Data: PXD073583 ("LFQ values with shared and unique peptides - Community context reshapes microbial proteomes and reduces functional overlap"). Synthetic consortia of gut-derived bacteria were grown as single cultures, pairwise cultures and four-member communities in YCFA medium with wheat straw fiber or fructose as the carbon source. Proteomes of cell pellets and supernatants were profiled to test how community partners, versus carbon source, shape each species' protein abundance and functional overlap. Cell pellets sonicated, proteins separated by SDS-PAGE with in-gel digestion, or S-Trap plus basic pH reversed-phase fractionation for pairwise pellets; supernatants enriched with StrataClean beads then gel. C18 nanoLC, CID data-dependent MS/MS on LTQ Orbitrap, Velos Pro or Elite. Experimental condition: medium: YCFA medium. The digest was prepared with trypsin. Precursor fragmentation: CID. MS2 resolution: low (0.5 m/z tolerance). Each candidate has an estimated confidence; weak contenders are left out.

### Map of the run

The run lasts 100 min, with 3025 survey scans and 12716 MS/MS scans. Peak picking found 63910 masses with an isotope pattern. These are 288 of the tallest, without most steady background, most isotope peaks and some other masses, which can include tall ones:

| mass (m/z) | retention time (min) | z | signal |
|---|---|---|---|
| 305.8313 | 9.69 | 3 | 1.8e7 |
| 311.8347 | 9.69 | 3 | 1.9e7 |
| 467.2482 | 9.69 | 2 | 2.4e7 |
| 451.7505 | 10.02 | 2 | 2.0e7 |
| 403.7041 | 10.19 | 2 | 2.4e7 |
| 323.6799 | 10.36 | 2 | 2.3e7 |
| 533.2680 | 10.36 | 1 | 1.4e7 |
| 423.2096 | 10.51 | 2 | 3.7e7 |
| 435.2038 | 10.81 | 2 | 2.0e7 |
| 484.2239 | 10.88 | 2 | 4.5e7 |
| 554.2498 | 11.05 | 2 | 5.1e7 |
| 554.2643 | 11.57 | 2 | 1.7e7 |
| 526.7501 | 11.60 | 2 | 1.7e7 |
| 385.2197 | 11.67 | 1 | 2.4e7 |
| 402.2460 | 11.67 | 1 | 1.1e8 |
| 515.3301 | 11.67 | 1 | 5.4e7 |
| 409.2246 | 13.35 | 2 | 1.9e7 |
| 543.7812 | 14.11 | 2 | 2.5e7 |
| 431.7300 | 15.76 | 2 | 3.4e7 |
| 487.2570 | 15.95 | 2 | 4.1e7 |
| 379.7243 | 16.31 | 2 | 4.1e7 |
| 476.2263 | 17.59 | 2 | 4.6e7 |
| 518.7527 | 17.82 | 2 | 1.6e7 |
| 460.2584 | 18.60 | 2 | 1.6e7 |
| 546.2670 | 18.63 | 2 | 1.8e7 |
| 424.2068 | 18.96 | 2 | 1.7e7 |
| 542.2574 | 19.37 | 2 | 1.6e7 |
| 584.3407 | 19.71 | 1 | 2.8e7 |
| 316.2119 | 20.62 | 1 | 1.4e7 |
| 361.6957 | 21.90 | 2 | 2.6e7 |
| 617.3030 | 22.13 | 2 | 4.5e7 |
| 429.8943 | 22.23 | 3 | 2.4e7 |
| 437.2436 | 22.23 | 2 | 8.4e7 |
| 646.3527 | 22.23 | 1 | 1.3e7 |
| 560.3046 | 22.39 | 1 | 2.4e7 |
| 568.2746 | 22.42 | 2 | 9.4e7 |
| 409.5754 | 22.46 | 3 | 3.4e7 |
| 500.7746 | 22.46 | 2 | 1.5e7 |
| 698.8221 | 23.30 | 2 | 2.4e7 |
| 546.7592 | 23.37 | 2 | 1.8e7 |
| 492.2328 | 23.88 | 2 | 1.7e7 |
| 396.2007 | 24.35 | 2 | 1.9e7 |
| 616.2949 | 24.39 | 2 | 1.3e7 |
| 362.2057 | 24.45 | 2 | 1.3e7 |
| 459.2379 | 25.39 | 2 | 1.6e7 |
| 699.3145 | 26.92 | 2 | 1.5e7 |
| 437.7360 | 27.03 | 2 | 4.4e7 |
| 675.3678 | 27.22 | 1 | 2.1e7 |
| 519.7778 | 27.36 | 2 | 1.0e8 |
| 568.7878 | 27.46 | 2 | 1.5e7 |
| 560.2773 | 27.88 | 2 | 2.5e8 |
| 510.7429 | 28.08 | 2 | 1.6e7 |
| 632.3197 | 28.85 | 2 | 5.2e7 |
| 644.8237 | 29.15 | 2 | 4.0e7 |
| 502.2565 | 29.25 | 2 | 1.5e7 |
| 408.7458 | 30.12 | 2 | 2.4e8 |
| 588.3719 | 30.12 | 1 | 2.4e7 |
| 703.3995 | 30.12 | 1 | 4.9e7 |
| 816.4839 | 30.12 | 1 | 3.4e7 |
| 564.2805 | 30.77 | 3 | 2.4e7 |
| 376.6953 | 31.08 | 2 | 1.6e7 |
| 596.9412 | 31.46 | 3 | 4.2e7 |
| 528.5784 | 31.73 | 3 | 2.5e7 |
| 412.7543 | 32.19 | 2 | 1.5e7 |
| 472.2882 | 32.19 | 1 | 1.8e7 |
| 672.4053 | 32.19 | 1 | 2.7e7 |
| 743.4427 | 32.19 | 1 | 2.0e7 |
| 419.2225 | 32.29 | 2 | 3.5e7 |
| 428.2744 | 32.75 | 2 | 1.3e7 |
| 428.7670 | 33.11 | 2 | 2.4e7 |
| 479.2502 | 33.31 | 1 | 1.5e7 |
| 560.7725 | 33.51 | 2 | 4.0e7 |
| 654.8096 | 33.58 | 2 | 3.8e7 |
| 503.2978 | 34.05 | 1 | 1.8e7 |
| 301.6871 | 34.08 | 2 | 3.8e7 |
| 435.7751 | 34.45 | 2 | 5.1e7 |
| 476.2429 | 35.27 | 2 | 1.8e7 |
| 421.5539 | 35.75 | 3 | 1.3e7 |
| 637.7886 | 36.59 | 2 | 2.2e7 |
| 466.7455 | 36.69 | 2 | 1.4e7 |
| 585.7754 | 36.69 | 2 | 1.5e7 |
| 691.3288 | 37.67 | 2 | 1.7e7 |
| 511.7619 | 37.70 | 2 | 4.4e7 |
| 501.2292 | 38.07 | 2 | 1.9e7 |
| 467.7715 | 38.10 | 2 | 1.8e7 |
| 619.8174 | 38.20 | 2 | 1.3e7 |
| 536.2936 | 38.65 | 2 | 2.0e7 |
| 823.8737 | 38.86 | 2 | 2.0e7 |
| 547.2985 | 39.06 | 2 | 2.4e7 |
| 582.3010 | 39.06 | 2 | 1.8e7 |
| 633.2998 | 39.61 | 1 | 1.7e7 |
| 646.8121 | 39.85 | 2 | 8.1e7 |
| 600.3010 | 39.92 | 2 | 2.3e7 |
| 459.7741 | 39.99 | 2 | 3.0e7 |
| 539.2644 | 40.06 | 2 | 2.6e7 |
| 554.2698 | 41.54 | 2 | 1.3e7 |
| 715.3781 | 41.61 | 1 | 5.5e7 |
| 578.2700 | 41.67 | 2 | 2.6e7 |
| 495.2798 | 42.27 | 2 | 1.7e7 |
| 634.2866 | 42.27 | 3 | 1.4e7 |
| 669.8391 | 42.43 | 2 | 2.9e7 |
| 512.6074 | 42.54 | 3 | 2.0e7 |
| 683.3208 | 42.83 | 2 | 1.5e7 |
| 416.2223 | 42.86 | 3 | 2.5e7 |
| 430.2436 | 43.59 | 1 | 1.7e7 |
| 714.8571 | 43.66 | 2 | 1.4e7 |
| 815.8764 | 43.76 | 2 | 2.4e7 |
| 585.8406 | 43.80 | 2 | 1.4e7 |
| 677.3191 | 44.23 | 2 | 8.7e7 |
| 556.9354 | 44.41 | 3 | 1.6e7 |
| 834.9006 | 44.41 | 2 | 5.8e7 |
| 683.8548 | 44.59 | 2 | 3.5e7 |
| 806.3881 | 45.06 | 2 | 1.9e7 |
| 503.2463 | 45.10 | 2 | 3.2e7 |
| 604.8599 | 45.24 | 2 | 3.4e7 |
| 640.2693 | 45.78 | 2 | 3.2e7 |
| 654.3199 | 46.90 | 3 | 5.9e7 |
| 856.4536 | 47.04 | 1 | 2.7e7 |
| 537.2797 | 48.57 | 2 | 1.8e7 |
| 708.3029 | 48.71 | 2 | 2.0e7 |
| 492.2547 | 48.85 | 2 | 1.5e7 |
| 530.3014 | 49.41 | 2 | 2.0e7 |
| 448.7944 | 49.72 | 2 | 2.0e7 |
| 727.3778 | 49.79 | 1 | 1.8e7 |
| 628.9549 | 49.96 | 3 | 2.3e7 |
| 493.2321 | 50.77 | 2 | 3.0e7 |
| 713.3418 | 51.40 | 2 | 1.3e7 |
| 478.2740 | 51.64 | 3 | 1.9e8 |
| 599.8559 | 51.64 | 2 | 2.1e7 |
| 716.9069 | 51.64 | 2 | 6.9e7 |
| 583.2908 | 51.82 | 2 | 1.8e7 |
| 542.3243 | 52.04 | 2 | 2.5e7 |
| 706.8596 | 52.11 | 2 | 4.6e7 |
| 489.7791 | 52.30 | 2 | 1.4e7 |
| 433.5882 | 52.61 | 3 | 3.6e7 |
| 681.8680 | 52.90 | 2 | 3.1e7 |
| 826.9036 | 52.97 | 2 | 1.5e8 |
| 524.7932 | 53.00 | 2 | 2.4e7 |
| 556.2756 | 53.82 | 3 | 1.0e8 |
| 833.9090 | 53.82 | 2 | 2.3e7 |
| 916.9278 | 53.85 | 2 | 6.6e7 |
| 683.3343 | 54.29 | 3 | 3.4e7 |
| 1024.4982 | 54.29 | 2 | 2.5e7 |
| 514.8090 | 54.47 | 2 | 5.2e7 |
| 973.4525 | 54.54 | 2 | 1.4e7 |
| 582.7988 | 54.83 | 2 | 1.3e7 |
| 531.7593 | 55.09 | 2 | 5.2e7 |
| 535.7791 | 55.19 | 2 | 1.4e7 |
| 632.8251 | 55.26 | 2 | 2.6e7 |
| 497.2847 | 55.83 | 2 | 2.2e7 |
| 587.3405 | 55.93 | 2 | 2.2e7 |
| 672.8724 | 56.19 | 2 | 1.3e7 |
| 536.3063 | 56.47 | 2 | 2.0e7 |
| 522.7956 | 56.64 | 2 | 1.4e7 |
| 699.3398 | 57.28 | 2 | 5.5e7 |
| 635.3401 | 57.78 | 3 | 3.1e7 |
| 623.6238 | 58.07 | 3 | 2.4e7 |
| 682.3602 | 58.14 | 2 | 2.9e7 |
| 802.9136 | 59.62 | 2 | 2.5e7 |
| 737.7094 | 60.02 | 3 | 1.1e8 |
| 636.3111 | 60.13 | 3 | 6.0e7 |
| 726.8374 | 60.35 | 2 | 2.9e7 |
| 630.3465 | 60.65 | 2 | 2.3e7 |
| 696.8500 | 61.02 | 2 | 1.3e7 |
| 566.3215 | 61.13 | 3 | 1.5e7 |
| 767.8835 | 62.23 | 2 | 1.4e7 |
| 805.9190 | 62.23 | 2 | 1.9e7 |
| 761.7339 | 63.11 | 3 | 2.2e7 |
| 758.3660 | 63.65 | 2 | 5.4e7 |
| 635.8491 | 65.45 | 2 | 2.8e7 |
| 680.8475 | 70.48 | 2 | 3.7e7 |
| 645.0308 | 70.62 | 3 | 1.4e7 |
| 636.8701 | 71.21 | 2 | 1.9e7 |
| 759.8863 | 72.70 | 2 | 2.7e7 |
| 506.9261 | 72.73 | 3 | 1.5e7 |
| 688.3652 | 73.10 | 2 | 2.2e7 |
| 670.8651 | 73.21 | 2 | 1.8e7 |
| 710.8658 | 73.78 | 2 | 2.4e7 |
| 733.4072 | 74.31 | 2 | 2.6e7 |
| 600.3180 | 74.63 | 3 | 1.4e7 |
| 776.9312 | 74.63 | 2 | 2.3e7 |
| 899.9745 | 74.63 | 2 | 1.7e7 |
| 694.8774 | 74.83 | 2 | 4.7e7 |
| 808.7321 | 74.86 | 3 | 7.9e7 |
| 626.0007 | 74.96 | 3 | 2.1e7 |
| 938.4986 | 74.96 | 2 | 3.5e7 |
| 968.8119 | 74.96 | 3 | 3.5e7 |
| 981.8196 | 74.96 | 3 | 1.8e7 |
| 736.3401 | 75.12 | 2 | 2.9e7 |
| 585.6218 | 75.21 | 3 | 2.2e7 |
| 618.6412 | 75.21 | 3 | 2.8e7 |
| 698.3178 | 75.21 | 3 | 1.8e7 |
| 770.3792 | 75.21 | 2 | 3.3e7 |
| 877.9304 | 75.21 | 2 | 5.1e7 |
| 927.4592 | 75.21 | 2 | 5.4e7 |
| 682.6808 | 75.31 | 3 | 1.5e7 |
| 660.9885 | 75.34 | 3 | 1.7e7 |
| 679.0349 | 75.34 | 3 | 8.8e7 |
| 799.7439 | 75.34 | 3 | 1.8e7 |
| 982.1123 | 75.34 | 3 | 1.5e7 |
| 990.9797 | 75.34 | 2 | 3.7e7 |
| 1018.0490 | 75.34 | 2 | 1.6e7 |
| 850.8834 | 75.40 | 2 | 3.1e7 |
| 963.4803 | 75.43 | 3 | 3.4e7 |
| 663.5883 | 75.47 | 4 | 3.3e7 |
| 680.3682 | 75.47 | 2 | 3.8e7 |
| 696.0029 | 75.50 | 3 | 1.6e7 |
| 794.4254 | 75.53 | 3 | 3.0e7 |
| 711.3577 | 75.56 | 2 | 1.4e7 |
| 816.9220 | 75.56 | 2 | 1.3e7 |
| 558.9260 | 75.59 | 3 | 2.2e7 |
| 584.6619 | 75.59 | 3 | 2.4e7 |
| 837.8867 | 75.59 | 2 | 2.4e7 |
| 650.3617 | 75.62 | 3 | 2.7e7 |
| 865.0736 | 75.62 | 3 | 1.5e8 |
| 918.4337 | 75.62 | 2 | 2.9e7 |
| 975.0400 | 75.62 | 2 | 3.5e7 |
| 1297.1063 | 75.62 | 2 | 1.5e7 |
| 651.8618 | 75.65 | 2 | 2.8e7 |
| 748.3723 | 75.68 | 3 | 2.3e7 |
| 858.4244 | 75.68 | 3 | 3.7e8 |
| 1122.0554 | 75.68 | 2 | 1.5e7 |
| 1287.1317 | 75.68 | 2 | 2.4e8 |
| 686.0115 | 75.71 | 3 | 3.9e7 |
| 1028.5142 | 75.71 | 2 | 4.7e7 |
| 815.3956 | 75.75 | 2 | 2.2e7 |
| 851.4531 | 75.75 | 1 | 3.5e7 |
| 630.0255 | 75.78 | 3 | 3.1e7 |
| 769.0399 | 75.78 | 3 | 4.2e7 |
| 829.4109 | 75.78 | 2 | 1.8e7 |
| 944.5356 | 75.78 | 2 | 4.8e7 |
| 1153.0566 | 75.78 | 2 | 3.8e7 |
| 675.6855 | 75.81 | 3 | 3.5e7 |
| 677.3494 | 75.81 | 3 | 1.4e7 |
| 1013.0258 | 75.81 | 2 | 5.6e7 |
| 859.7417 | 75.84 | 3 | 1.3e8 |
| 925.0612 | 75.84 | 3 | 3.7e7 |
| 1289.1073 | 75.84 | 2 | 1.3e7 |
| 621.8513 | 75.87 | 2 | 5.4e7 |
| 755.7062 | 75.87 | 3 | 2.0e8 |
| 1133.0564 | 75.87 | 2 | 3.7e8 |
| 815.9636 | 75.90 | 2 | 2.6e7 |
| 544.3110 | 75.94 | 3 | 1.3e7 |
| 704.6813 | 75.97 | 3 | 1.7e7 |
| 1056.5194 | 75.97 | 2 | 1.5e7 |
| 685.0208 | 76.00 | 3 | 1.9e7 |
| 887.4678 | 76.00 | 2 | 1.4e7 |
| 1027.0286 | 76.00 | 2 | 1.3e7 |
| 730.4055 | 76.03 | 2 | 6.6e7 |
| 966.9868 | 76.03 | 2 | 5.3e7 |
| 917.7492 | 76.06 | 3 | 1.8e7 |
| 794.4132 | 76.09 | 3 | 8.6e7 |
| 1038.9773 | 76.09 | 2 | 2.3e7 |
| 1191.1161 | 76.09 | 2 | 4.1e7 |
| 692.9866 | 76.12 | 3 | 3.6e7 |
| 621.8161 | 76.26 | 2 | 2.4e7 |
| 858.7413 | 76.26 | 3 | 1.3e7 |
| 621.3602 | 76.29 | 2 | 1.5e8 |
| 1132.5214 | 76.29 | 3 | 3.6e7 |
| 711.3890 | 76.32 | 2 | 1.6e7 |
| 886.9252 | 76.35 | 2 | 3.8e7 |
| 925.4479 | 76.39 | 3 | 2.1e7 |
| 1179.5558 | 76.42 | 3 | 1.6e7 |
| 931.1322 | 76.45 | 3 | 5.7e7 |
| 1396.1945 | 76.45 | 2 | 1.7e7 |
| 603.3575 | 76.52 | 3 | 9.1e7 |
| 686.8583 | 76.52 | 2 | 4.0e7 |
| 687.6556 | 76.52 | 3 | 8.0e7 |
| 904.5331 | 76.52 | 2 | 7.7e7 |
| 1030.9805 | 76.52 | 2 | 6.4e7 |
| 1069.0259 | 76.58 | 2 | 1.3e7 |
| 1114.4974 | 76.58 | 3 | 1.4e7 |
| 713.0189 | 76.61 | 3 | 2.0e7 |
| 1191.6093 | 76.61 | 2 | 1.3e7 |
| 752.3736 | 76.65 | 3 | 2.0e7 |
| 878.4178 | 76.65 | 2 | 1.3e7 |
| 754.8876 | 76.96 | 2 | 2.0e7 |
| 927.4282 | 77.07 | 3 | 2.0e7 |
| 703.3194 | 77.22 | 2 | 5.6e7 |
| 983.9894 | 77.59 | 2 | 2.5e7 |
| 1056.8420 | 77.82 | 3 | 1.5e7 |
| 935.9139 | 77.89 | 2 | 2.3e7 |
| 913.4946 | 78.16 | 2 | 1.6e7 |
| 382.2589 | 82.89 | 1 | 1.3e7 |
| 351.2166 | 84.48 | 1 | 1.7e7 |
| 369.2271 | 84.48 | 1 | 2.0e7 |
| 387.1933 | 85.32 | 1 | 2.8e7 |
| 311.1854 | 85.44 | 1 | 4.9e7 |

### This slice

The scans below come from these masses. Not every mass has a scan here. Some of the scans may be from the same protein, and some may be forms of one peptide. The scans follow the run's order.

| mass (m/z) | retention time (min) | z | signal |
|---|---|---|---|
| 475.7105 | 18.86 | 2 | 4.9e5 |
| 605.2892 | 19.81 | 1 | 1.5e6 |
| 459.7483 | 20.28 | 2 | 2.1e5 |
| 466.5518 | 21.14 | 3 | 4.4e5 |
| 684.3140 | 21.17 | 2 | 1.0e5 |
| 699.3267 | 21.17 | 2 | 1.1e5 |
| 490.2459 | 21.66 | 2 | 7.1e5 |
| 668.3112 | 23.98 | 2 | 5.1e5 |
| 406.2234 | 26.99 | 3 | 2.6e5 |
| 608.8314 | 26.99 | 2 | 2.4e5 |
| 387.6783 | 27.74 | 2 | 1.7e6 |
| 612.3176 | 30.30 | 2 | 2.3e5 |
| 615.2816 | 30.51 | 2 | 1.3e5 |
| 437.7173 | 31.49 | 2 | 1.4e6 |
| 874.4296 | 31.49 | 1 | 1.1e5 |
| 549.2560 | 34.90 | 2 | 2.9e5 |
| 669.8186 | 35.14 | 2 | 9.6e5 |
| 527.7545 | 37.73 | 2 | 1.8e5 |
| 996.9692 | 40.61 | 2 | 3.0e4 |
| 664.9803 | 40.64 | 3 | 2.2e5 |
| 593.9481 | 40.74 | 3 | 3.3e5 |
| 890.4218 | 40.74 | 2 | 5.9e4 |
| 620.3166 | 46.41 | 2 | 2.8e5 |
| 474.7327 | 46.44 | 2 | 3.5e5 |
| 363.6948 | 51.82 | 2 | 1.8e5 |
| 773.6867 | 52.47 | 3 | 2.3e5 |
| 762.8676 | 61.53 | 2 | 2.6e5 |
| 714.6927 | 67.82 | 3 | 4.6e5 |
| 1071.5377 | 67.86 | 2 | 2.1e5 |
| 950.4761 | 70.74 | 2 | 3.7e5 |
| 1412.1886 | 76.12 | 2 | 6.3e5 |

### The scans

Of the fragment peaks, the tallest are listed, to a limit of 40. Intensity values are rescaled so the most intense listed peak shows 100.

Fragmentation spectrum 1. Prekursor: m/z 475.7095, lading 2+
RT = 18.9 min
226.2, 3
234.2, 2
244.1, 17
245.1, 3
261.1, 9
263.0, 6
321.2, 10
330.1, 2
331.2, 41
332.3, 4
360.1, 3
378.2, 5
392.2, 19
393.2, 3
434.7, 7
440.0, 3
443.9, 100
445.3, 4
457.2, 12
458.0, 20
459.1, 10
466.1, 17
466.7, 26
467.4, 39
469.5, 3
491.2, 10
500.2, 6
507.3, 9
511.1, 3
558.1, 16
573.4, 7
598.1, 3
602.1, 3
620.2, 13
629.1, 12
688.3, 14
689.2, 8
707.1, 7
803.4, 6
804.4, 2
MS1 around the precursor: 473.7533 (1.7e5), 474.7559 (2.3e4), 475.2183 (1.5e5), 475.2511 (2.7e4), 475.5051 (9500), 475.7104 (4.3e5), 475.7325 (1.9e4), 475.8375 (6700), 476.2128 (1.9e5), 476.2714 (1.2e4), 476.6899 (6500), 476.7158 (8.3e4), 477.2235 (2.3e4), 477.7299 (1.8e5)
Leading candidate: M(+15.99)DDEISPK (99%)
Protein: Putative negative regulator of RcsB-dependent stress response (SAMN02745229_03738, A0A1M6EJB8, Butyrivibrio fibrisolvens)
Assignments: 244.1 y2, 331.2 y3, 573.4 y5, 688.3 y6, 803.4 y7, 263.0 b2, 378.2 b3, 507.3 b4, 620.2 b5, 707.1 b6, 226.2 y2-H2O, 360.1 b3-H2O, 466.7 p-H2O++

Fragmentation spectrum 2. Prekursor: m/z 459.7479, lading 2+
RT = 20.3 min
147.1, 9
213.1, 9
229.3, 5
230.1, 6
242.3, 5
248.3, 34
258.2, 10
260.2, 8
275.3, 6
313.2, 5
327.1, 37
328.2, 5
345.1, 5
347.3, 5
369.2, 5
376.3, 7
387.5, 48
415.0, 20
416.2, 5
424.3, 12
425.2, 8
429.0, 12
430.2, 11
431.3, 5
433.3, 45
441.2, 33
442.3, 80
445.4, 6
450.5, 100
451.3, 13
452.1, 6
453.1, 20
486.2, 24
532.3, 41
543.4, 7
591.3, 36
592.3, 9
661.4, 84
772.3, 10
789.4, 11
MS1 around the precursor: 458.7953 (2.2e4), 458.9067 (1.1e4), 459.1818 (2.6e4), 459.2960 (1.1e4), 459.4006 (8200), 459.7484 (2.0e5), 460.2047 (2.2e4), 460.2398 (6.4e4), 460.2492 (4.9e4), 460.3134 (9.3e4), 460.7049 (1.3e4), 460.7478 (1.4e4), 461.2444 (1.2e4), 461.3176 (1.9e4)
Leading candidate: SGIEVGTQK (99%)
Protein: Elongation factor G (SAMN02745229_02341, A0A1M5ZJ88, Butyrivibrio fibrisolvens)
Assignments: 147.1 y1, 275.3 y2, 376.3 y3, 433.3 y4, 532.3 y5, 661.4 y6, 258.2 b3, 486.2 b5, 543.4 b6, 772.3 b8, 369.2 b4-H2O, 230.1 a3, 450.5 p-H2O++

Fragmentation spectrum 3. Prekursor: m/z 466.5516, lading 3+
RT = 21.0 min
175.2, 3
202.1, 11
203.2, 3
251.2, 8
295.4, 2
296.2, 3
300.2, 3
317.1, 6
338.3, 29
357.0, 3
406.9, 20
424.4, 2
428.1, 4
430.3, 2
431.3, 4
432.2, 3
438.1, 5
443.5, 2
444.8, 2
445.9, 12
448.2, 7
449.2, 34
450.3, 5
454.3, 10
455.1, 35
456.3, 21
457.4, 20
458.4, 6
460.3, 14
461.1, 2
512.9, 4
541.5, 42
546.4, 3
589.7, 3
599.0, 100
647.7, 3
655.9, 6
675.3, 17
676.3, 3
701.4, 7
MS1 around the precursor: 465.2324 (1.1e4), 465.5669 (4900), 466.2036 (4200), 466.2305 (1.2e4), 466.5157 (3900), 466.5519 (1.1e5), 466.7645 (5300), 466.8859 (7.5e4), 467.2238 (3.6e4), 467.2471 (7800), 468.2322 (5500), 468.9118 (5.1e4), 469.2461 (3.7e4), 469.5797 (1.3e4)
Leading candidate: SNDGVLHEDANAR (99%)
Protein: SH3 domain-containing protein (SAMN02745229_02821, A0A1M5ZXX2, Butyrivibrio fibrisolvens)
Assignments: 175.2 y1, 431.3 y4, 546.4 y5, 675.3 y6, 338.3 y6++, 406.9 y7++, 512.9 y9++, 541.5 y10++, 599.0 y11++, 655.9 y12++, 202.1 b2, 317.1 b3, 454.3 y8-H2O++, 300.2 b3-NH3, 676.3 y6 isotope

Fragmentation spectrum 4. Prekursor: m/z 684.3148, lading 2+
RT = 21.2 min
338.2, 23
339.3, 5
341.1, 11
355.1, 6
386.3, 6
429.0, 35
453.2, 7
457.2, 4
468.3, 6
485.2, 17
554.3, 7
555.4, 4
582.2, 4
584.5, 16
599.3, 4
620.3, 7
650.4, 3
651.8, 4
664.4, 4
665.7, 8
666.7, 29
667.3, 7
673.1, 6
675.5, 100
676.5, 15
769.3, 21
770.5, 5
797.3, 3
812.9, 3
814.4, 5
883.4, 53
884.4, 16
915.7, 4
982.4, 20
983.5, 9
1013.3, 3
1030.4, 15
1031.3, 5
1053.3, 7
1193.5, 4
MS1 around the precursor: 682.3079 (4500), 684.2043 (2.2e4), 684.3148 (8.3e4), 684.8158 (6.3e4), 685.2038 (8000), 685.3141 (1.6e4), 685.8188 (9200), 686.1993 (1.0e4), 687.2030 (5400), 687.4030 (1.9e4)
Leading candidate: AENAVNSQTDYR (99%)
Protein: Single-stranded-DNA-specific exonuclease RecJ (SAMN02745229_03804, A0A1M6EX96, Butyrivibrio fibrisolvens)
Assignments: 338.2 y2, 453.2 y3, 554.3 y4, 769.3 y6, 883.4 y7, 982.4 y8, 1053.3 y9, 584.5 y10++, 485.2 b5, 599.3 b6, 814.4 b8, 1030.4 b10, 1193.5 b11, 468.3 b5-NH3, 582.2 b6-NH3, 797.3 b8-NH3, 457.2 a5, 675.5 p-H2O++, 770.5 y6 isotope, 884.4 y7 isotope, 983.5 y8 isotope, 1031.3 b10 isotope

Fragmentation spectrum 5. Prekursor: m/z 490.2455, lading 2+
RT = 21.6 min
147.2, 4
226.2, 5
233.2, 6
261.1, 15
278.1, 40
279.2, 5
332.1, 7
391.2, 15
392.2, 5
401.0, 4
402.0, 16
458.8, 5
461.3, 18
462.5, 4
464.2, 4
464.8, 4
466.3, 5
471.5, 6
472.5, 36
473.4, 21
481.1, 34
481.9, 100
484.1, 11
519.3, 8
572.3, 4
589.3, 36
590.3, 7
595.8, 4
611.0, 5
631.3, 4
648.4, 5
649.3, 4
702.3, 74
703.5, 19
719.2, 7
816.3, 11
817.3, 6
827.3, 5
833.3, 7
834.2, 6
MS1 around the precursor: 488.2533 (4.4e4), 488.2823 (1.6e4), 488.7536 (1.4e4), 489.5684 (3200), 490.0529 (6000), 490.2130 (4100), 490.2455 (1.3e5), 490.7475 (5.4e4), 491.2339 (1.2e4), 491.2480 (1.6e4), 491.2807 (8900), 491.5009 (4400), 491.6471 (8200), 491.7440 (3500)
Leading candidate: YNLQEANK (99%)
Protein: SH3 domain-containing protein (SAMN02745229_02821, A0A1M5ZXX2, Butyrivibrio fibrisolvens)
Assignments: 147.2 y1, 261.1 y2, 332.1 y3, 461.3 y4, 589.3 y5, 702.3 y6, 278.1 b2, 391.2 b3, 519.3 b4, 648.4 b5, 719.2 b6, 833.3 b7, 631.3 b5-NH3, 816.3 y7 or b7-NH3, 481.1 p-H2O++, 392.2 b3 isotope, 590.3 y5 isotope, 703.5 y6 isotope

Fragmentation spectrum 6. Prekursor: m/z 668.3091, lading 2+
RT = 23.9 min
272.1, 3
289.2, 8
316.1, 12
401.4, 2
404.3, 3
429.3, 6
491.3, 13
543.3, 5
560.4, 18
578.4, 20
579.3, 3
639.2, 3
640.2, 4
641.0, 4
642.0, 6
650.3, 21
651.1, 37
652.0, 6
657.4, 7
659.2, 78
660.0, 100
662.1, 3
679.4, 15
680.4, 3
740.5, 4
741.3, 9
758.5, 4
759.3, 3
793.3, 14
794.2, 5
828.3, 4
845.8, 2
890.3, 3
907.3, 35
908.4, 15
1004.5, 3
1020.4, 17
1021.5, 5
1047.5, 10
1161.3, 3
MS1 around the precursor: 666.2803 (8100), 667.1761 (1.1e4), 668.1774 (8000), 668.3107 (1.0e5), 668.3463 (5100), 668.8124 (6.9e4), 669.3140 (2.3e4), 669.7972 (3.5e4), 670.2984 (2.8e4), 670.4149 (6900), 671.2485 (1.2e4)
Leading candidate: TDVLNNTSSDNR (99%)
Protein: ABC-type glycerol-3-phosphate transport system, substrate-binding protein (SAMN02745229_00289, A0A1M5QET9, Butyrivibrio fibrisolvens)
Assignments: 289.2 y2, 404.3 y3, 491.3 y4, 578.4 y5, 679.4 y6, 793.3 y7, 907.3 y8, 1020.4 y9, 316.1 b3, 429.3 b4, 543.3 b5, 657.4 b6, 758.5 b7, 1047.5 b10, 272.1 y2-NH3, 890.3 y8-NH3, 639.2 b6-H2O, 640.2 b6-NH3, 740.5 b7-H2O, 741.3 b7-NH3, 828.3 b8-NH3, 401.4 a4, 560.4 y10++ or y5-H2O, 659.2 p-H2O++, 579.3 y5 isotope, 680.4 y6 isotope, 794.2 y7 isotope, 908.4 y8 isotope, 1021.5 y9 isotope

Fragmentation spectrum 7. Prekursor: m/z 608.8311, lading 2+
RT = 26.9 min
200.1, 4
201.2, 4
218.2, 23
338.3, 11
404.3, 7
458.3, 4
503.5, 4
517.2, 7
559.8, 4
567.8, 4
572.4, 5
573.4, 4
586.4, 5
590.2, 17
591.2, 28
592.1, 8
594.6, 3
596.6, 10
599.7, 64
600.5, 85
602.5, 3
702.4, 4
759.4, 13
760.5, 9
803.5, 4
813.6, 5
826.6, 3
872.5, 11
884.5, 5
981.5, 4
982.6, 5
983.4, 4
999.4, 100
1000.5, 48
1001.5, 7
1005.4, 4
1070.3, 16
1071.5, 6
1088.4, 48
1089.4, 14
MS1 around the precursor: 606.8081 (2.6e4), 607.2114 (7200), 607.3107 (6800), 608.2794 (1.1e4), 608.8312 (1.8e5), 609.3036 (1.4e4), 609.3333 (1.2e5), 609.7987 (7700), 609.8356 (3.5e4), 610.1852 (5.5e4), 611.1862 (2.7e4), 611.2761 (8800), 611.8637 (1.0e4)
Leading candidate: KSELGNALADAK (99%)
Protein: Putative negative regulator of RcsB-dependent stress response (SAMN02745229_03738, A0A1M6EJB8, Butyrivibrio fibrisolvens)
Assignments: 218.2 y2, 404.3 y4, 517.2 y5, 702.4 y7, 759.4 y8, 872.5 y9, 1088.4 y11, 458.3 b4, 813.6 b8, 884.5 b9, 999.4 b10, 1070.3 b11, 200.1 y2-H2O, 981.5 b10-H2O, 982.6 b10-NH3, 599.7 p-H2O++, 1000.5 b10 isotope, 1089.4 y11 isotope

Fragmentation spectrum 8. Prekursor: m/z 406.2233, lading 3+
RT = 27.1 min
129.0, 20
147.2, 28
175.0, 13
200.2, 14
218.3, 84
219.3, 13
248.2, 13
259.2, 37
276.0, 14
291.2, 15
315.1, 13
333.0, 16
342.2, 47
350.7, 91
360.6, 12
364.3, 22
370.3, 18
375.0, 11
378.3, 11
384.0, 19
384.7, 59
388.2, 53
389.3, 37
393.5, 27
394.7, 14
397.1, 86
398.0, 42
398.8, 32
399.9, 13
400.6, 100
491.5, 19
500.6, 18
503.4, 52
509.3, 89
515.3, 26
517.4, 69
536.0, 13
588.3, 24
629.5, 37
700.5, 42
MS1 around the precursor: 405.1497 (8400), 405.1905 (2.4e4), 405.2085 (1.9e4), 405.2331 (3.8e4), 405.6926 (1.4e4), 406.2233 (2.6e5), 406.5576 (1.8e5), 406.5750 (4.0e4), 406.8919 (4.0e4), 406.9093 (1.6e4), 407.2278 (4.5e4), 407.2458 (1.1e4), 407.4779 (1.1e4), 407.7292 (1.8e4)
Leading candidate: KSELGNALADAK (99%)
Protein: Putative negative regulator of RcsB-dependent stress response (SAMN02745229_03738, A0A1M6EJB8, Butyrivibrio fibrisolvens)
Assignments: 147.2 y1, 218.3 y2, 333.0 y3, 517.4 y5, 259.2 y5++, 588.3 y6, 515.3 b5, 629.5 b6, 700.5 b7, 350.7 b7++, 500.6 b10++, 200.2 y2-H2O, 491.5 b10-H2O++, 536.0 b11++ or y11-H2O++, 400.6 p-H2O+++

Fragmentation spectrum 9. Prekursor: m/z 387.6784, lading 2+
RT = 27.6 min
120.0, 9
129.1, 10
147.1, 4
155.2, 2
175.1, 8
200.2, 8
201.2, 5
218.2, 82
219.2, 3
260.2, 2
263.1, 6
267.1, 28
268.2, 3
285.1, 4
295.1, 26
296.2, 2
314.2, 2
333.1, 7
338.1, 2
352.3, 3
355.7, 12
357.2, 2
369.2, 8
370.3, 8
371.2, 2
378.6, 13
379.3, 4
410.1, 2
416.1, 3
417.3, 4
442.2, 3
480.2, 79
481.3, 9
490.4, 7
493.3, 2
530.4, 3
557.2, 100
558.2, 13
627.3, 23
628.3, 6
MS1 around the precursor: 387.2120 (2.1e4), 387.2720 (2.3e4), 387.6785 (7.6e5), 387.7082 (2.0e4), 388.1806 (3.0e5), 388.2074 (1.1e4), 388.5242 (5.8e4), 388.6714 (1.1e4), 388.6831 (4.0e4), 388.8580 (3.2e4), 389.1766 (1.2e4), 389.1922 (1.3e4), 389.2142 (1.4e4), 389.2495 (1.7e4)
Leading candidate: none found

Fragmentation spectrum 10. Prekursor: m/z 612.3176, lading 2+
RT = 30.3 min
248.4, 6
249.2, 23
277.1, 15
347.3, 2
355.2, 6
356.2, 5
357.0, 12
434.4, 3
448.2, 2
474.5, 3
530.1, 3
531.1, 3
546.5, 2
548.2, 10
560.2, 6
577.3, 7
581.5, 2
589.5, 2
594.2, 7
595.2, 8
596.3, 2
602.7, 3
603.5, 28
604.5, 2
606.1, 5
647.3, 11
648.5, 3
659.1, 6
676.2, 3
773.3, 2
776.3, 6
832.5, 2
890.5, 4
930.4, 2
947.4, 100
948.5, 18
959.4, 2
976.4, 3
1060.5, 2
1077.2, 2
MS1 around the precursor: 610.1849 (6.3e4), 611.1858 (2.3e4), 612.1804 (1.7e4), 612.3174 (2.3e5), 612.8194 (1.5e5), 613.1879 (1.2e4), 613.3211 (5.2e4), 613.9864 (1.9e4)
Leading candidate: YIGNEVNSVTK (99%)
Protein: Radical SAM family uncharacterized protein (SAMN02745229_02263, A0A1M5ZGD0, Butyrivibrio fibrisolvens)
Assignments: 347.3 y3, 548.2 y5, 647.3 y6, 776.3 y7, 890.5 y8, 947.4 y9, 277.1 b2, 448.2 b4, 577.3 b5, 676.2 b6, 976.4 b9, 930.4 y9-NH3, 560.2 b5-NH3, 773.3 b7-NH3, 959.4 b9-NH3, 249.2 a2, 603.5 p-H2O++, 648.5 y6 isotope, 948.5 y9 isotope

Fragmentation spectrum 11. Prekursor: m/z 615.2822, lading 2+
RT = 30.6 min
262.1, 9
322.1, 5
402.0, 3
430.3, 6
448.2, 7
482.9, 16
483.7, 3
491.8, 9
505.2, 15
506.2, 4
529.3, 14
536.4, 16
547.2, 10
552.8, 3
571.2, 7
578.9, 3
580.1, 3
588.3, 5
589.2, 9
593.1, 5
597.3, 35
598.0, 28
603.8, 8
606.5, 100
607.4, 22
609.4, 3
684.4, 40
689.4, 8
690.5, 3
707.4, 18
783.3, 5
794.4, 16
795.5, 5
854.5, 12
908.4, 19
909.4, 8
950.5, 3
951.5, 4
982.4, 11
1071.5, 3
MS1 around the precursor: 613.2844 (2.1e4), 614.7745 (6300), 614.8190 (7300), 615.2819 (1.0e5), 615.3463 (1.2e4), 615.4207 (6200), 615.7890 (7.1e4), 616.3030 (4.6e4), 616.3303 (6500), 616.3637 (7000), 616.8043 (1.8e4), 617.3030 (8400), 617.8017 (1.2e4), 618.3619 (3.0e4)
Leading candidate: TGYNSTTGWSR (99%)
Protein: SH3 domain-containing protein (SAMN02745229_02821, A0A1M5ZXX2, Butyrivibrio fibrisolvens)
Assignments: 262.1 y2, 448.2 y3, 707.4 y6, 794.4 y7, 908.4 y8, 1071.5 y9, 536.4 y9++, 322.1 b3, 430.3 y3-H2O, 588.3 y5-H2O, 589.2 y5-NH3, 689.4 y6-H2O, 950.5 b9-H2O, 505.2 y4 or b5-H2O, 606.5 p-H2O++, 690.5 y6-H2O isotope, 795.5 y7 isotope, 909.4 y8 isotope

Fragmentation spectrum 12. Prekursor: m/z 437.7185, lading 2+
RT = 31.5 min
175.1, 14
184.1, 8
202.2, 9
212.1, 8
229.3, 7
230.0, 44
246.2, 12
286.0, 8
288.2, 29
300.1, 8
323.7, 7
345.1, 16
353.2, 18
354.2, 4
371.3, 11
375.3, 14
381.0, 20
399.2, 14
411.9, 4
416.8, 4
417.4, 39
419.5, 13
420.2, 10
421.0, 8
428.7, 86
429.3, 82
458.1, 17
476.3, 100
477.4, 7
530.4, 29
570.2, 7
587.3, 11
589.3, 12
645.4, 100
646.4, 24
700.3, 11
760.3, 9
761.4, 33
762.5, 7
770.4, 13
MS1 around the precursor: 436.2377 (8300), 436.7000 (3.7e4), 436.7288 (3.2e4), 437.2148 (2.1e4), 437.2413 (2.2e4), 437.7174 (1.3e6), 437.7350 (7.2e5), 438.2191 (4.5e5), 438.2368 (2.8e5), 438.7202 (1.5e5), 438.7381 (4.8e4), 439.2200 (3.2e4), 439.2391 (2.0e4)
Leading candidate: NDDLEIR (99%)
Protein: ABC-type glycerol-3-phosphate transport system, substrate-binding protein (SAMN02745229_00289, A0A1M5QET9, Butyrivibrio fibrisolvens)
Assignments: 175.1 y1, 288.2 y2, 417.4 y3, 530.4 y4, 645.4 y5, 760.3 y6, 230.0 b2, 345.1 b3, 458.1 b4, 587.3 b5, 700.3 b6, 399.2 y3-H2O, 212.1 b2-H2O, 570.2 b5-NH3, 202.2 a2, 428.7 p-H2O++, 646.4 y5 isotope

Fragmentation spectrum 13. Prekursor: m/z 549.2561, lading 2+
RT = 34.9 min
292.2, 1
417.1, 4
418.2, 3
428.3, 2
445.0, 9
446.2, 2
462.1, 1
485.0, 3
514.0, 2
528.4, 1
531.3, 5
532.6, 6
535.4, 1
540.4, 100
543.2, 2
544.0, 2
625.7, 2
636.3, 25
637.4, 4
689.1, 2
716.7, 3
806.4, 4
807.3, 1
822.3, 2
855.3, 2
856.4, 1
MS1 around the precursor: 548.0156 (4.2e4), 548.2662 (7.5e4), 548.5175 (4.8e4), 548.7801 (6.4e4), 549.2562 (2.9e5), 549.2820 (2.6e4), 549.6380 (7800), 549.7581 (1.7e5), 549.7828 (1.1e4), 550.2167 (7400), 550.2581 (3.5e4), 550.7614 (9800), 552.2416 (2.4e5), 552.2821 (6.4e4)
Leading candidate: QYGISMQDR (70%)
Protein: SH3 domain-containing protein (SAMN02745229_02821, A0A1M5ZXX2, Butyrivibrio fibrisolvens), if the peptide is right
Assignments: 418.2 y3, 636.3 y5, 806.4 y7, 292.2 b2, 540.4 p-H2O++, 637.4 y5 isotope, 807.3 y7 isotope

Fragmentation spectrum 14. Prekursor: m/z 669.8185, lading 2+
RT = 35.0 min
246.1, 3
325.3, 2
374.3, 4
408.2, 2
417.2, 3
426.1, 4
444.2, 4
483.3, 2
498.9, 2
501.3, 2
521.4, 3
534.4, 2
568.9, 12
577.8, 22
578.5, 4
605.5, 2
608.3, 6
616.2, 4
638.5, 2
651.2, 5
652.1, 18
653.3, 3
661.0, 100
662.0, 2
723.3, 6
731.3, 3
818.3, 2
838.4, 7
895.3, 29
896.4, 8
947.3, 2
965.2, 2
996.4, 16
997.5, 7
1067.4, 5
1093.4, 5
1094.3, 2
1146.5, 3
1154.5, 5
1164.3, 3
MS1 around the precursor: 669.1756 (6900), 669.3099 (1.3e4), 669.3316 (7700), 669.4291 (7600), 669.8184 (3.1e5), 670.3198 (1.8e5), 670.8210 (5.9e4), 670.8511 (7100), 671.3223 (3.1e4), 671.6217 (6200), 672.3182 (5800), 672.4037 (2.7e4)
Leading candidate: ALSATGDDSFQAR (99%)
Protein: Putative negative regulator of RcsB-dependent stress response (SAMN02745229_03738, A0A1M6EJB8, Butyrivibrio fibrisolvens)
Assignments: 246.1 y2, 374.3 y3, 521.4 y4, 608.3 y5, 723.3 y6, 838.4 y7, 895.3 y8, 996.4 y9, 498.9 y9++, 1067.4 y10, 534.4 y10++, 1154.5 y11, 577.8 y11++, 444.2 b5, 501.3 b6, 616.2 b7, 731.3 b8, 818.3 b9, 1093.4 b11, 1164.3 b12, 568.9 y11-H2O++, 426.1 b5-H2O, 483.3 b6-H2O, 947.3 b10-H2O, 1146.5 b12-H2O, 661.0 p-H2O++, 896.4 y8 isotope, 997.5 y9 isotope, 1094.3 b11 isotope

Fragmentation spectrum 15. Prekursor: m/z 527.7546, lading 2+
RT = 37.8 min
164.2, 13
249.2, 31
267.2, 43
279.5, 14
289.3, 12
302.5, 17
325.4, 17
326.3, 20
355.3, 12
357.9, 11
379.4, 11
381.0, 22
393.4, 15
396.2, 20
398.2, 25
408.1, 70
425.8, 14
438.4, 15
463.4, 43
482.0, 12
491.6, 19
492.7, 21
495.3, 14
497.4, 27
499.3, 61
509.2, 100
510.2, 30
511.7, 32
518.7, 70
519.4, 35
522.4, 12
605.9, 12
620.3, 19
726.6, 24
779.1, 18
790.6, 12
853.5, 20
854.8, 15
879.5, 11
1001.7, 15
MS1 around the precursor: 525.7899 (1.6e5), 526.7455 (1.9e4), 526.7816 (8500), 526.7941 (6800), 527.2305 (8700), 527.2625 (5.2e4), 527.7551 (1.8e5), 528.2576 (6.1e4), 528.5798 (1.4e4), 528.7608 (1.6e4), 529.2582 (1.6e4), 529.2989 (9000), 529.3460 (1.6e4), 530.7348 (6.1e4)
Leading candidate: no reliable match

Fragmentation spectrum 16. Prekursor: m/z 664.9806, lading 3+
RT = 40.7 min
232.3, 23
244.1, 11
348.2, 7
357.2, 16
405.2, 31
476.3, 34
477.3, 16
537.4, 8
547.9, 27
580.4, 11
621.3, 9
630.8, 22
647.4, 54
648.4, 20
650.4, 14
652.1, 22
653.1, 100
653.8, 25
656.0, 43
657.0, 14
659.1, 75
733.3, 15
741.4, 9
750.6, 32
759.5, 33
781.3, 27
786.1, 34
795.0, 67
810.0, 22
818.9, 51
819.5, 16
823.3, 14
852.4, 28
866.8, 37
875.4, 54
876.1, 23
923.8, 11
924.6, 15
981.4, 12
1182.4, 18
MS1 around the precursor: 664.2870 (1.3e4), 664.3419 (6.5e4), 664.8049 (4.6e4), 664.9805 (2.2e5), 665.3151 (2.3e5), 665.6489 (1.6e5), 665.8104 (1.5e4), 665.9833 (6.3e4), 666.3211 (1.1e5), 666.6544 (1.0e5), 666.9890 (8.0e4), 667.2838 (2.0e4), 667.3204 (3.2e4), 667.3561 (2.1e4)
Leading candidate: NELSNGKDWDTGSLAGSNK (99%)
Protein: SH3 domain-containing protein (SAMN02745229_02821, A0A1M5ZXX2, Butyrivibrio fibrisolvens)
Assignments: 348.2 y3, 405.2 y4, 476.3 y5, 733.3 y8, 818.9 y16++, 875.4 y17++, 244.1 b2, 357.2 b3, 580.4 b10++, 630.8 b11++, 759.5 b14++, 795.0 b15++, 823.3 b16++, 866.8 b17++, 923.8 b18++, 810.0 y16-H2O++, 650.4 b12-H2O++, 750.6 b14-H2O++, 786.1 b15-H2O++

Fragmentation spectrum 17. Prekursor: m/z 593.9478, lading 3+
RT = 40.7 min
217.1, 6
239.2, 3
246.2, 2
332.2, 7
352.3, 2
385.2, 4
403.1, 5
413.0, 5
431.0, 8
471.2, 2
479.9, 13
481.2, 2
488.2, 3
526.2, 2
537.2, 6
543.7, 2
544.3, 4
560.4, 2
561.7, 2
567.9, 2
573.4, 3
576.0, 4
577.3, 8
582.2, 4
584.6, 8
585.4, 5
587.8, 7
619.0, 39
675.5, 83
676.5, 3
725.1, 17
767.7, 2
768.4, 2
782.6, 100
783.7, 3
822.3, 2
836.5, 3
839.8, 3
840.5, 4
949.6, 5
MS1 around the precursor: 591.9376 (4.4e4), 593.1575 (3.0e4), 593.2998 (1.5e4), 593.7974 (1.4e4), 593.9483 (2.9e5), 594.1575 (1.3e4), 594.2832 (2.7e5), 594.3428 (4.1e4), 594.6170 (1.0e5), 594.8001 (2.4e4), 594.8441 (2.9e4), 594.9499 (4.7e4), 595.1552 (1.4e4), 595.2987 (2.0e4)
Leading candidate: TDDVLYDPNKDEEVK (99%)
Protein: Elongation factor G (SAMN02745229_02341, A0A1M5ZJ88, Butyrivibrio fibrisolvens)
Assignments: 246.2 y2, 479.9 y8++, 537.2 y9++, 619.0 y10++, 675.5 y11++, 725.1 y12++, 782.6 y13++, 217.1 b2, 332.2 b3, 544.3 b5, 822.3 b7, 767.7 b13++, 526.2 b5-H2O, 431.0 b4 or y7++

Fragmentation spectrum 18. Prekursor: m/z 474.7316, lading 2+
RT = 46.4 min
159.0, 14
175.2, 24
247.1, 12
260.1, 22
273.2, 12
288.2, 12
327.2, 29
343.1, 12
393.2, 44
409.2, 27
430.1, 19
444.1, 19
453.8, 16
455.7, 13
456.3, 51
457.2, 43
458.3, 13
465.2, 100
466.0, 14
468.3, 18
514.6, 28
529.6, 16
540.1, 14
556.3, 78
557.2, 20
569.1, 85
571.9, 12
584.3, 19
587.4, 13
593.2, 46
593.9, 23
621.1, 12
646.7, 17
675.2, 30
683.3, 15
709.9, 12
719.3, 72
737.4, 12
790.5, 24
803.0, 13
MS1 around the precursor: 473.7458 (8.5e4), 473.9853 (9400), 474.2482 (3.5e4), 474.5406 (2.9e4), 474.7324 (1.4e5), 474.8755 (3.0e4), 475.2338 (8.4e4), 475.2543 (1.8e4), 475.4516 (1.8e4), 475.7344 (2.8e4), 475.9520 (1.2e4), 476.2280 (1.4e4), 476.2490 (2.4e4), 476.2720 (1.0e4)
Leading candidate: TGAYFFSR (85%)
Protein: SH3 domain-containing protein (SAMN02745229_02821, A0A1M5ZXX2, Butyrivibrio fibrisolvens)
Assignments: 175.2 y1, 409.2 y3, 556.3 y4, 719.3 y5, 790.5 y6, 159.0 b2, 393.2 b4, 540.1 b5, 466.0 p-H2O++, 557.2 y4 isotope

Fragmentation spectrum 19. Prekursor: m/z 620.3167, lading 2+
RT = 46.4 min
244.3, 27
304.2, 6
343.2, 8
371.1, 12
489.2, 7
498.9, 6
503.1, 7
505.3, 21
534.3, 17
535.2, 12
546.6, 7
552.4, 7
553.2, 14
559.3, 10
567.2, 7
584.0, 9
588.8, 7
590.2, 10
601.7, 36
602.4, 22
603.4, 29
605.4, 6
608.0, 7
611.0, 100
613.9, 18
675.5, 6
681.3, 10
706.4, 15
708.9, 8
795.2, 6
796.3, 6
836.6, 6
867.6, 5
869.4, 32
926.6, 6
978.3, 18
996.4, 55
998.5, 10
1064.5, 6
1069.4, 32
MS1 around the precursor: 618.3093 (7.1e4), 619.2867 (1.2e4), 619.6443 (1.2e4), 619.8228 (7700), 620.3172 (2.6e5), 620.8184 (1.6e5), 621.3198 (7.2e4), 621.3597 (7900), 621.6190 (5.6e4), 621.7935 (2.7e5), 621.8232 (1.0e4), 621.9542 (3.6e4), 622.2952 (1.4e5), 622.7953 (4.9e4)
Leading candidate: VAAEYFDTVPK (99%)
Protein: Radical SAM family uncharacterized protein (SAMN02745229_02263, A0A1M5ZGD0, Butyrivibrio fibrisolvens)
Assignments: 244.3 y2, 343.2 y3, 559.3 y5, 706.4 y6, 869.4 y7, 998.5 y8, 1069.4 y9, 371.1 b4, 534.3 b5, 681.3 b6, 996.4 b9, 978.3 b9-H2O, 611.0 p-H2O++

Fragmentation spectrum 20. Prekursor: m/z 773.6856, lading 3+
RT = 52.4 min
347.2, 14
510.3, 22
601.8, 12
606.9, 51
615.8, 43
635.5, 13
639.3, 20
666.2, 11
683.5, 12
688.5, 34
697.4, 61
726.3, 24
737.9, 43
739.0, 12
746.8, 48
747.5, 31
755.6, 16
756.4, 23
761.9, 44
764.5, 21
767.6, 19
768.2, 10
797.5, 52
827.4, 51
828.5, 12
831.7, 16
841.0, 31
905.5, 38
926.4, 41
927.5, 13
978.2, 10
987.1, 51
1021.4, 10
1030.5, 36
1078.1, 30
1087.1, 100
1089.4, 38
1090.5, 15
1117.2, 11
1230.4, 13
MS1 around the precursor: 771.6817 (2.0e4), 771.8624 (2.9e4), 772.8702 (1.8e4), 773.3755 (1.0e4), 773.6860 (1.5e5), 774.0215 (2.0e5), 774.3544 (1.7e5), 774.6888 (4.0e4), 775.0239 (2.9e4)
Leading candidate: GTYDNHDADQIYVTSEYSIK (99%)
Protein: Putative negative regulator of RcsB-dependent stress response (SAMN02745229_03738, A0A1M6EJB8, Butyrivibrio fibrisolvens)
Assignments: 347.2 y3, 510.3 y4, 639.3 y5, 726.3 y6, 827.4 y7, 926.4 y8, 1089.4 y9, 601.8 y10++, 666.2 y11++, 1230.4 b11, 615.8 b11++, 697.4 b12++, 746.8 b13++, 797.5 b14++, 841.0 b15++, 905.5 b16++, 987.1 b17++, 1030.5 b18++, 1087.1 b19++, 606.9 b11-H2O++, 737.9 b13-H2O++, 1021.4 b18-H2O++, 1078.1 b19-H2O++, 828.5 y7 isotope, 927.5 y8 isotope, 1090.5 y9 isotope

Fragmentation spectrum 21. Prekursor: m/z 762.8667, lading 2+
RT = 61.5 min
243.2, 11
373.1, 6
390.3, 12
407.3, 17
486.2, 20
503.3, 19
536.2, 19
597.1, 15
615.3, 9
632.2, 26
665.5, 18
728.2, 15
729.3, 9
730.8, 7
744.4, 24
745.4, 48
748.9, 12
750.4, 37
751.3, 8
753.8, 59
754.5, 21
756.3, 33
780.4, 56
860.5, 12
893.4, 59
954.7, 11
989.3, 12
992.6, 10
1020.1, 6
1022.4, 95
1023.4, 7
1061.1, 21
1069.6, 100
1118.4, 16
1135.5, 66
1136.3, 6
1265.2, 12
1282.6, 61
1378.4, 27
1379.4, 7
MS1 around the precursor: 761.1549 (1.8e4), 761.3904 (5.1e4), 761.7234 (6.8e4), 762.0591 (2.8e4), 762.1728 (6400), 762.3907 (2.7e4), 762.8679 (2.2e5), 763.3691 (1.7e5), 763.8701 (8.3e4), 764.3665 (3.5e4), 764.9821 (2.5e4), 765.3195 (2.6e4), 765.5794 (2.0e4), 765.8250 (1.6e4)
Leading candidate: NGAFLELDEEM(+15.99)LK (99%)
Protein: ABC-type glycerol-3-phosphate transport system, substrate-binding protein (SAMN02745229_00289, A0A1M5QET9, Butyrivibrio fibrisolvens)
Assignments: 407.3 y3, 536.2 y4, 665.5 y5, 780.4 y6, 893.4 y7, 1022.4 y8, 1135.5 y9, 1282.6 y10, 390.3 b4, 503.3 b5, 632.2 b6, 745.4 b7, 860.5 b8, 989.3 b9, 1118.4 b10, 1265.2 b11, 1378.4 b12, 373.1 b4-NH3, 486.2 b5-NH3, 615.3 b6-NH3, 728.2 b7-NH3, 243.2 b3 or y2-NH3, 753.8 p-H2O++, 729.3 b7-NH3 isotope, 1023.4 y8 isotope, 1136.3 y9 isotope, 1379.4 b12 isotope

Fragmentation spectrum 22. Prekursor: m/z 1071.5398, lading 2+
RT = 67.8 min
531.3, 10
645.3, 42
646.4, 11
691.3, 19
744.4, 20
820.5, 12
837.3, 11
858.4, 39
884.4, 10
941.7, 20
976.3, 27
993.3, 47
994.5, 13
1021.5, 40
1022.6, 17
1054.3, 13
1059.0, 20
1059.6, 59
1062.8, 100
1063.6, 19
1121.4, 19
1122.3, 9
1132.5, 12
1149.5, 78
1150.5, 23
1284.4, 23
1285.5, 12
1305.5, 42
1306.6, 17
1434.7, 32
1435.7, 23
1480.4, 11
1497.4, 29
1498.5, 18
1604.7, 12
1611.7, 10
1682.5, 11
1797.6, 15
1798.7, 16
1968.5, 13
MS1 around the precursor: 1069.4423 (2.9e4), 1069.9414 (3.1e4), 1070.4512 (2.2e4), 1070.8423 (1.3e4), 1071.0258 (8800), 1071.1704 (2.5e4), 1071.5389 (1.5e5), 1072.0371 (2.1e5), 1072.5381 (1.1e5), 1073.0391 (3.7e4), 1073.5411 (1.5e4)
Leading candidate: LFNYGIEGVQYNVNADGLR (99%)
Protein: ABC-type glycerol-3-phosphate transport system, substrate-binding protein (SAMN02745229_00289, A0A1M5QET9, Butyrivibrio fibrisolvens)
Assignments: 531.3 y5, 645.3 y6, 744.4 y7, 858.4 y8, 1021.5 y9, 1149.5 y10, 1305.5 y12, 1434.7 y13, 1604.7 y15, 884.4 y16++, 941.7 y17++, 837.3 b7, 993.3 b9, 1121.4 b10, 1284.4 b11, 1497.4 b13, 1611.7 b14, 1682.5 b15, 1797.6 b16, 1132.5 y10-NH3, 691.3 b6-NH3, 976.3 b9-NH3, 1062.8 p-H2O++, 646.4 y6 isotope, 994.5 b9 isotope, 1022.6 y9 isotope, 1122.3 b10 isotope, 1150.5 y10 isotope, 1285.5 b11 isotope, 1306.6 y12 isotope, 1435.7 y13 isotope, 1498.5 b13 isotope, 1798.7 b16 isotope

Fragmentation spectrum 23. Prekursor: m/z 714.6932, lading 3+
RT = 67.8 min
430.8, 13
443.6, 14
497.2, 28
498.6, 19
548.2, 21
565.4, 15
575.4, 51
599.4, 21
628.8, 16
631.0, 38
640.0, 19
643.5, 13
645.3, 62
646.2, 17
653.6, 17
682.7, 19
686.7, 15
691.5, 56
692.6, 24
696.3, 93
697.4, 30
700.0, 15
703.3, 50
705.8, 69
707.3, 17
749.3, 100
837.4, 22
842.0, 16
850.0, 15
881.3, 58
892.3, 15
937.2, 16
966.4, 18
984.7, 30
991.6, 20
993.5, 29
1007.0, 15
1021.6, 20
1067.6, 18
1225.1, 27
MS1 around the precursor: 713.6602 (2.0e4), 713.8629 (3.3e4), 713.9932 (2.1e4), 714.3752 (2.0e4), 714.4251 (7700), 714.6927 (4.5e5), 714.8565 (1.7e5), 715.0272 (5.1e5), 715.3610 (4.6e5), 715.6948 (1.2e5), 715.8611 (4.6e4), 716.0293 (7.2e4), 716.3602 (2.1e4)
Same neutral mass as scan 22, at another charge and at about the same time. The peaks in common include that scan's b7, b9, y6 and y9.
Leading candidate: LFNYGIEGVQYNVNADGLR (60%)
Protein: ABC-type glycerol-3-phosphate transport system, substrate-binding protein (SAMN02745229_00289, A0A1M5QET9, Butyrivibrio fibrisolvens), if the peptide is right
Assignments: 645.3 y6, 1021.6 y9, 575.4 y10++, 653.6 y12++, 837.4 b7, 993.5 b9, 497.2 b9++, 700.0 b12++, 749.3 b13++, 842.0 b15++, 984.7 b18++, 646.2 y6 isotope

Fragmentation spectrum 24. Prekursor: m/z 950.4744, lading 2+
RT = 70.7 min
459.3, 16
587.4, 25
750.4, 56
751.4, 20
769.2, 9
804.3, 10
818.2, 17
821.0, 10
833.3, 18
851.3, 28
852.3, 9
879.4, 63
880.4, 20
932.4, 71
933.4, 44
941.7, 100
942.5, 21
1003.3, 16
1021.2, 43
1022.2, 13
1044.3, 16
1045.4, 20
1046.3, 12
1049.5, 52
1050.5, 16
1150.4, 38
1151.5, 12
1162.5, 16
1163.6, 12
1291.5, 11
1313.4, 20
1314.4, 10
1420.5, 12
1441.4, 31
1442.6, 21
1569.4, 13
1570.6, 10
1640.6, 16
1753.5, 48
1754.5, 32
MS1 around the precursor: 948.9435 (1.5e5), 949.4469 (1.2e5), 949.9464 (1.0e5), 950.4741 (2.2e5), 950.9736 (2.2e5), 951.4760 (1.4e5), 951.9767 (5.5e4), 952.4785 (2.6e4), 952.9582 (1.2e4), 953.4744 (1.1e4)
Leading candidate: YSGTAEEIVAEYQQALK (99%)
Protein: ABC-type glycerol-3-phosphate transport system, substrate-binding protein (SAMN02745229_00289, A0A1M5QET9, Butyrivibrio fibrisolvens)
Assignments: 459.3 y4, 587.4 y5, 750.4 y6, 879.4 y7, 1049.5 y9, 1162.5 y10, 1291.5 y11, 1420.5 y12, 851.3 b8, 1021.2 b10, 1150.4 b11, 1313.4 b12, 1441.4 b13, 1569.4 b14, 1640.6 b15, 1753.5 b16, 833.3 b8-H2O, 1003.3 b10-H2O, 941.7 p-H2O++, 751.4 y6 isotope, 852.3 b8 isotope, 880.4 y7 isotope, 1022.2 b10 isotope, 1050.5 y9 isotope, 1151.5 b11 isotope, 1163.6 y10 isotope, 1314.4 b12 isotope, 1442.6 b13 isotope, 1570.6 b14 isotope, 1754.5 b16 isotope

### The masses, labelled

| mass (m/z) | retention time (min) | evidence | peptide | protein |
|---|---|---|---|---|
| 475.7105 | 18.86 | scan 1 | M(+15.99)DDEISPK | Putative negative regulator of RcsB-dependent stress response (A0A1M6EJB8) |
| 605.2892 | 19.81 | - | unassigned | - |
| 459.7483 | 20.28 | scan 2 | SGIEVGTQK | Elongation factor G (A0A1M5ZJ88) |
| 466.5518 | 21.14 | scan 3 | SNDGVLHEDANAR | SH3 domain-containing protein (A0A1M5ZXX2) |
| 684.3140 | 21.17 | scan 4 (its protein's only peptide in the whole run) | AENAVNSQTDYR | Single-stranded-DNA-specific exonuclease RecJ (A0A1M6EX96) (rests on one peptide) |
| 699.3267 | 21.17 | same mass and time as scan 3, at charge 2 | SNDGVLHEDANAR | SH3 domain-containing protein (A0A1M5ZXX2) |
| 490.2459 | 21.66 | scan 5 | YNLQEANK | SH3 domain-containing protein (A0A1M5ZXX2) |
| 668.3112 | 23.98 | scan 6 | TDVLNNTSSDNR | ABC-type glycerol-3-phosphate transport system, substrate-binding protein (A0A1M5QET9) |
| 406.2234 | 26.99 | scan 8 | KSELGNALADAK | Putative negative regulator of RcsB-dependent stress response (A0A1M6EJB8) |
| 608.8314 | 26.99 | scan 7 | KSELGNALADAK | Putative negative regulator of RcsB-dependent stress response (A0A1M6EJB8) |
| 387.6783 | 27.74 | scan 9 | unassigned | - |
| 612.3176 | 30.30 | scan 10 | YIGNEVNSVTK | Radical SAM family uncharacterized protein (A0A1M5ZGD0) |
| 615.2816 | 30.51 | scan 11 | TGYNSTTGWSR | SH3 domain-containing protein (A0A1M5ZXX2) |
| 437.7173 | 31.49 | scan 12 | NDDLEIR | ABC-type glycerol-3-phosphate transport system, substrate-binding protein (A0A1M5QET9) |
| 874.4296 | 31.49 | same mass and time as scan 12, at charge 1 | NDDLEIR | ABC-type glycerol-3-phosphate transport system, substrate-binding protein (A0A1M5QET9) |
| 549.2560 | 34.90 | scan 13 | QYGISMQDR (uncertain) | SH3 domain-containing protein (A0A1M5ZXX2), if the peptide is right |
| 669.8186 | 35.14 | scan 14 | ALSATGDDSFQAR | Putative negative regulator of RcsB-dependent stress response (A0A1M6EJB8) |
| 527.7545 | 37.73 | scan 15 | unassigned | - |
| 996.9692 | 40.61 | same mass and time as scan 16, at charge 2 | NELSNGKDWDTGSLAGSNK | SH3 domain-containing protein (A0A1M5ZXX2) |
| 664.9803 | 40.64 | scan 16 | NELSNGKDWDTGSLAGSNK | SH3 domain-containing protein (A0A1M5ZXX2) |
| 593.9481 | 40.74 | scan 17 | TDDVLYDPNKDEEVK | Elongation factor G (A0A1M5ZJ88) |
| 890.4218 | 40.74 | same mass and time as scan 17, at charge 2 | TDDVLYDPNKDEEVK | Elongation factor G (A0A1M5ZJ88) |
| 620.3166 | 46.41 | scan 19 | VAAEYFDTVPK | Radical SAM family uncharacterized protein (A0A1M5ZGD0) |
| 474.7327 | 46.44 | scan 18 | TGAYFFSR | SH3 domain-containing protein (A0A1M5ZXX2) |
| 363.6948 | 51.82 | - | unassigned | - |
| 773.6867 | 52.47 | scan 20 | GTYDNHDADQIYVTSEYSIK | Putative negative regulator of RcsB-dependent stress response (A0A1M6EJB8) |
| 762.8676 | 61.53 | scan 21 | NGAFLELDEEM(+15.99)LK | ABC-type glycerol-3-phosphate transport system, substrate-binding protein (A0A1M5QET9) |
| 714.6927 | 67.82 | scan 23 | LFNYGIEGVQYNVNADGLR (uncertain) | ABC-type glycerol-3-phosphate transport system, substrate-binding protein (A0A1M5QET9), if the peptide is right |
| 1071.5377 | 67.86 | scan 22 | LFNYGIEGVQYNVNADGLR | ABC-type glycerol-3-phosphate transport system, substrate-binding protein (A0A1M5QET9) |
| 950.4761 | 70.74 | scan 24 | YSGTAEEIVAEYQQALK | ABC-type glycerol-3-phosphate transport system, substrate-binding protein (A0A1M5QET9) |
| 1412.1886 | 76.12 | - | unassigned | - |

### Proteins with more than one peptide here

- Scans 1, 7, 8, 14 and 20: 4 peptides of Putative negative regulator of RcsB-dependent stress response (SAMN02745229_03738, A0A1M6EJB8, Butyrivibrio fibrisolvens). These scans cover residues 178-189, 300-320 and 374-393 of its 572 residues.
- Scans 2 and 17: 2 peptides of Elongation factor G (SAMN02745229_02341, A0A1M5ZJ88, Butyrivibrio fibrisolvens). These scans cover residues 109-117 and 331-345 of its 697 residues.
- Scans 3, 5, 11, 16 and 18: 5 peptides of SH3 domain-containing protein (SAMN02745229_02821, A0A1M5ZXX2, Butyrivibrio fibrisolvens). These scans cover residues 213-233, 238-245, 319-337 and 450-460 of its 479 residues. Scan 13 may belong here too.
- Scans 6, 12, 21, 22 and 24: 5 peptides of ABC-type glycerol-3-phosphate transport system, substrate-binding protein (SAMN02745229_00289, A0A1M5QET9, Butyrivibrio fibrisolvens). These scans cover residues 124-136, 287-298, 388-406, 424-430 and 488-504 of its 524 residues. Scan 23 may belong here too.
- Scans 10 and 19: 2 peptides of Radical SAM family uncharacterized protein (SAMN02745229_02263, A0A1M5ZGD0, Butyrivibrio fibrisolvens). These scans cover residues 21-31 and 433-443 of its 633 residues.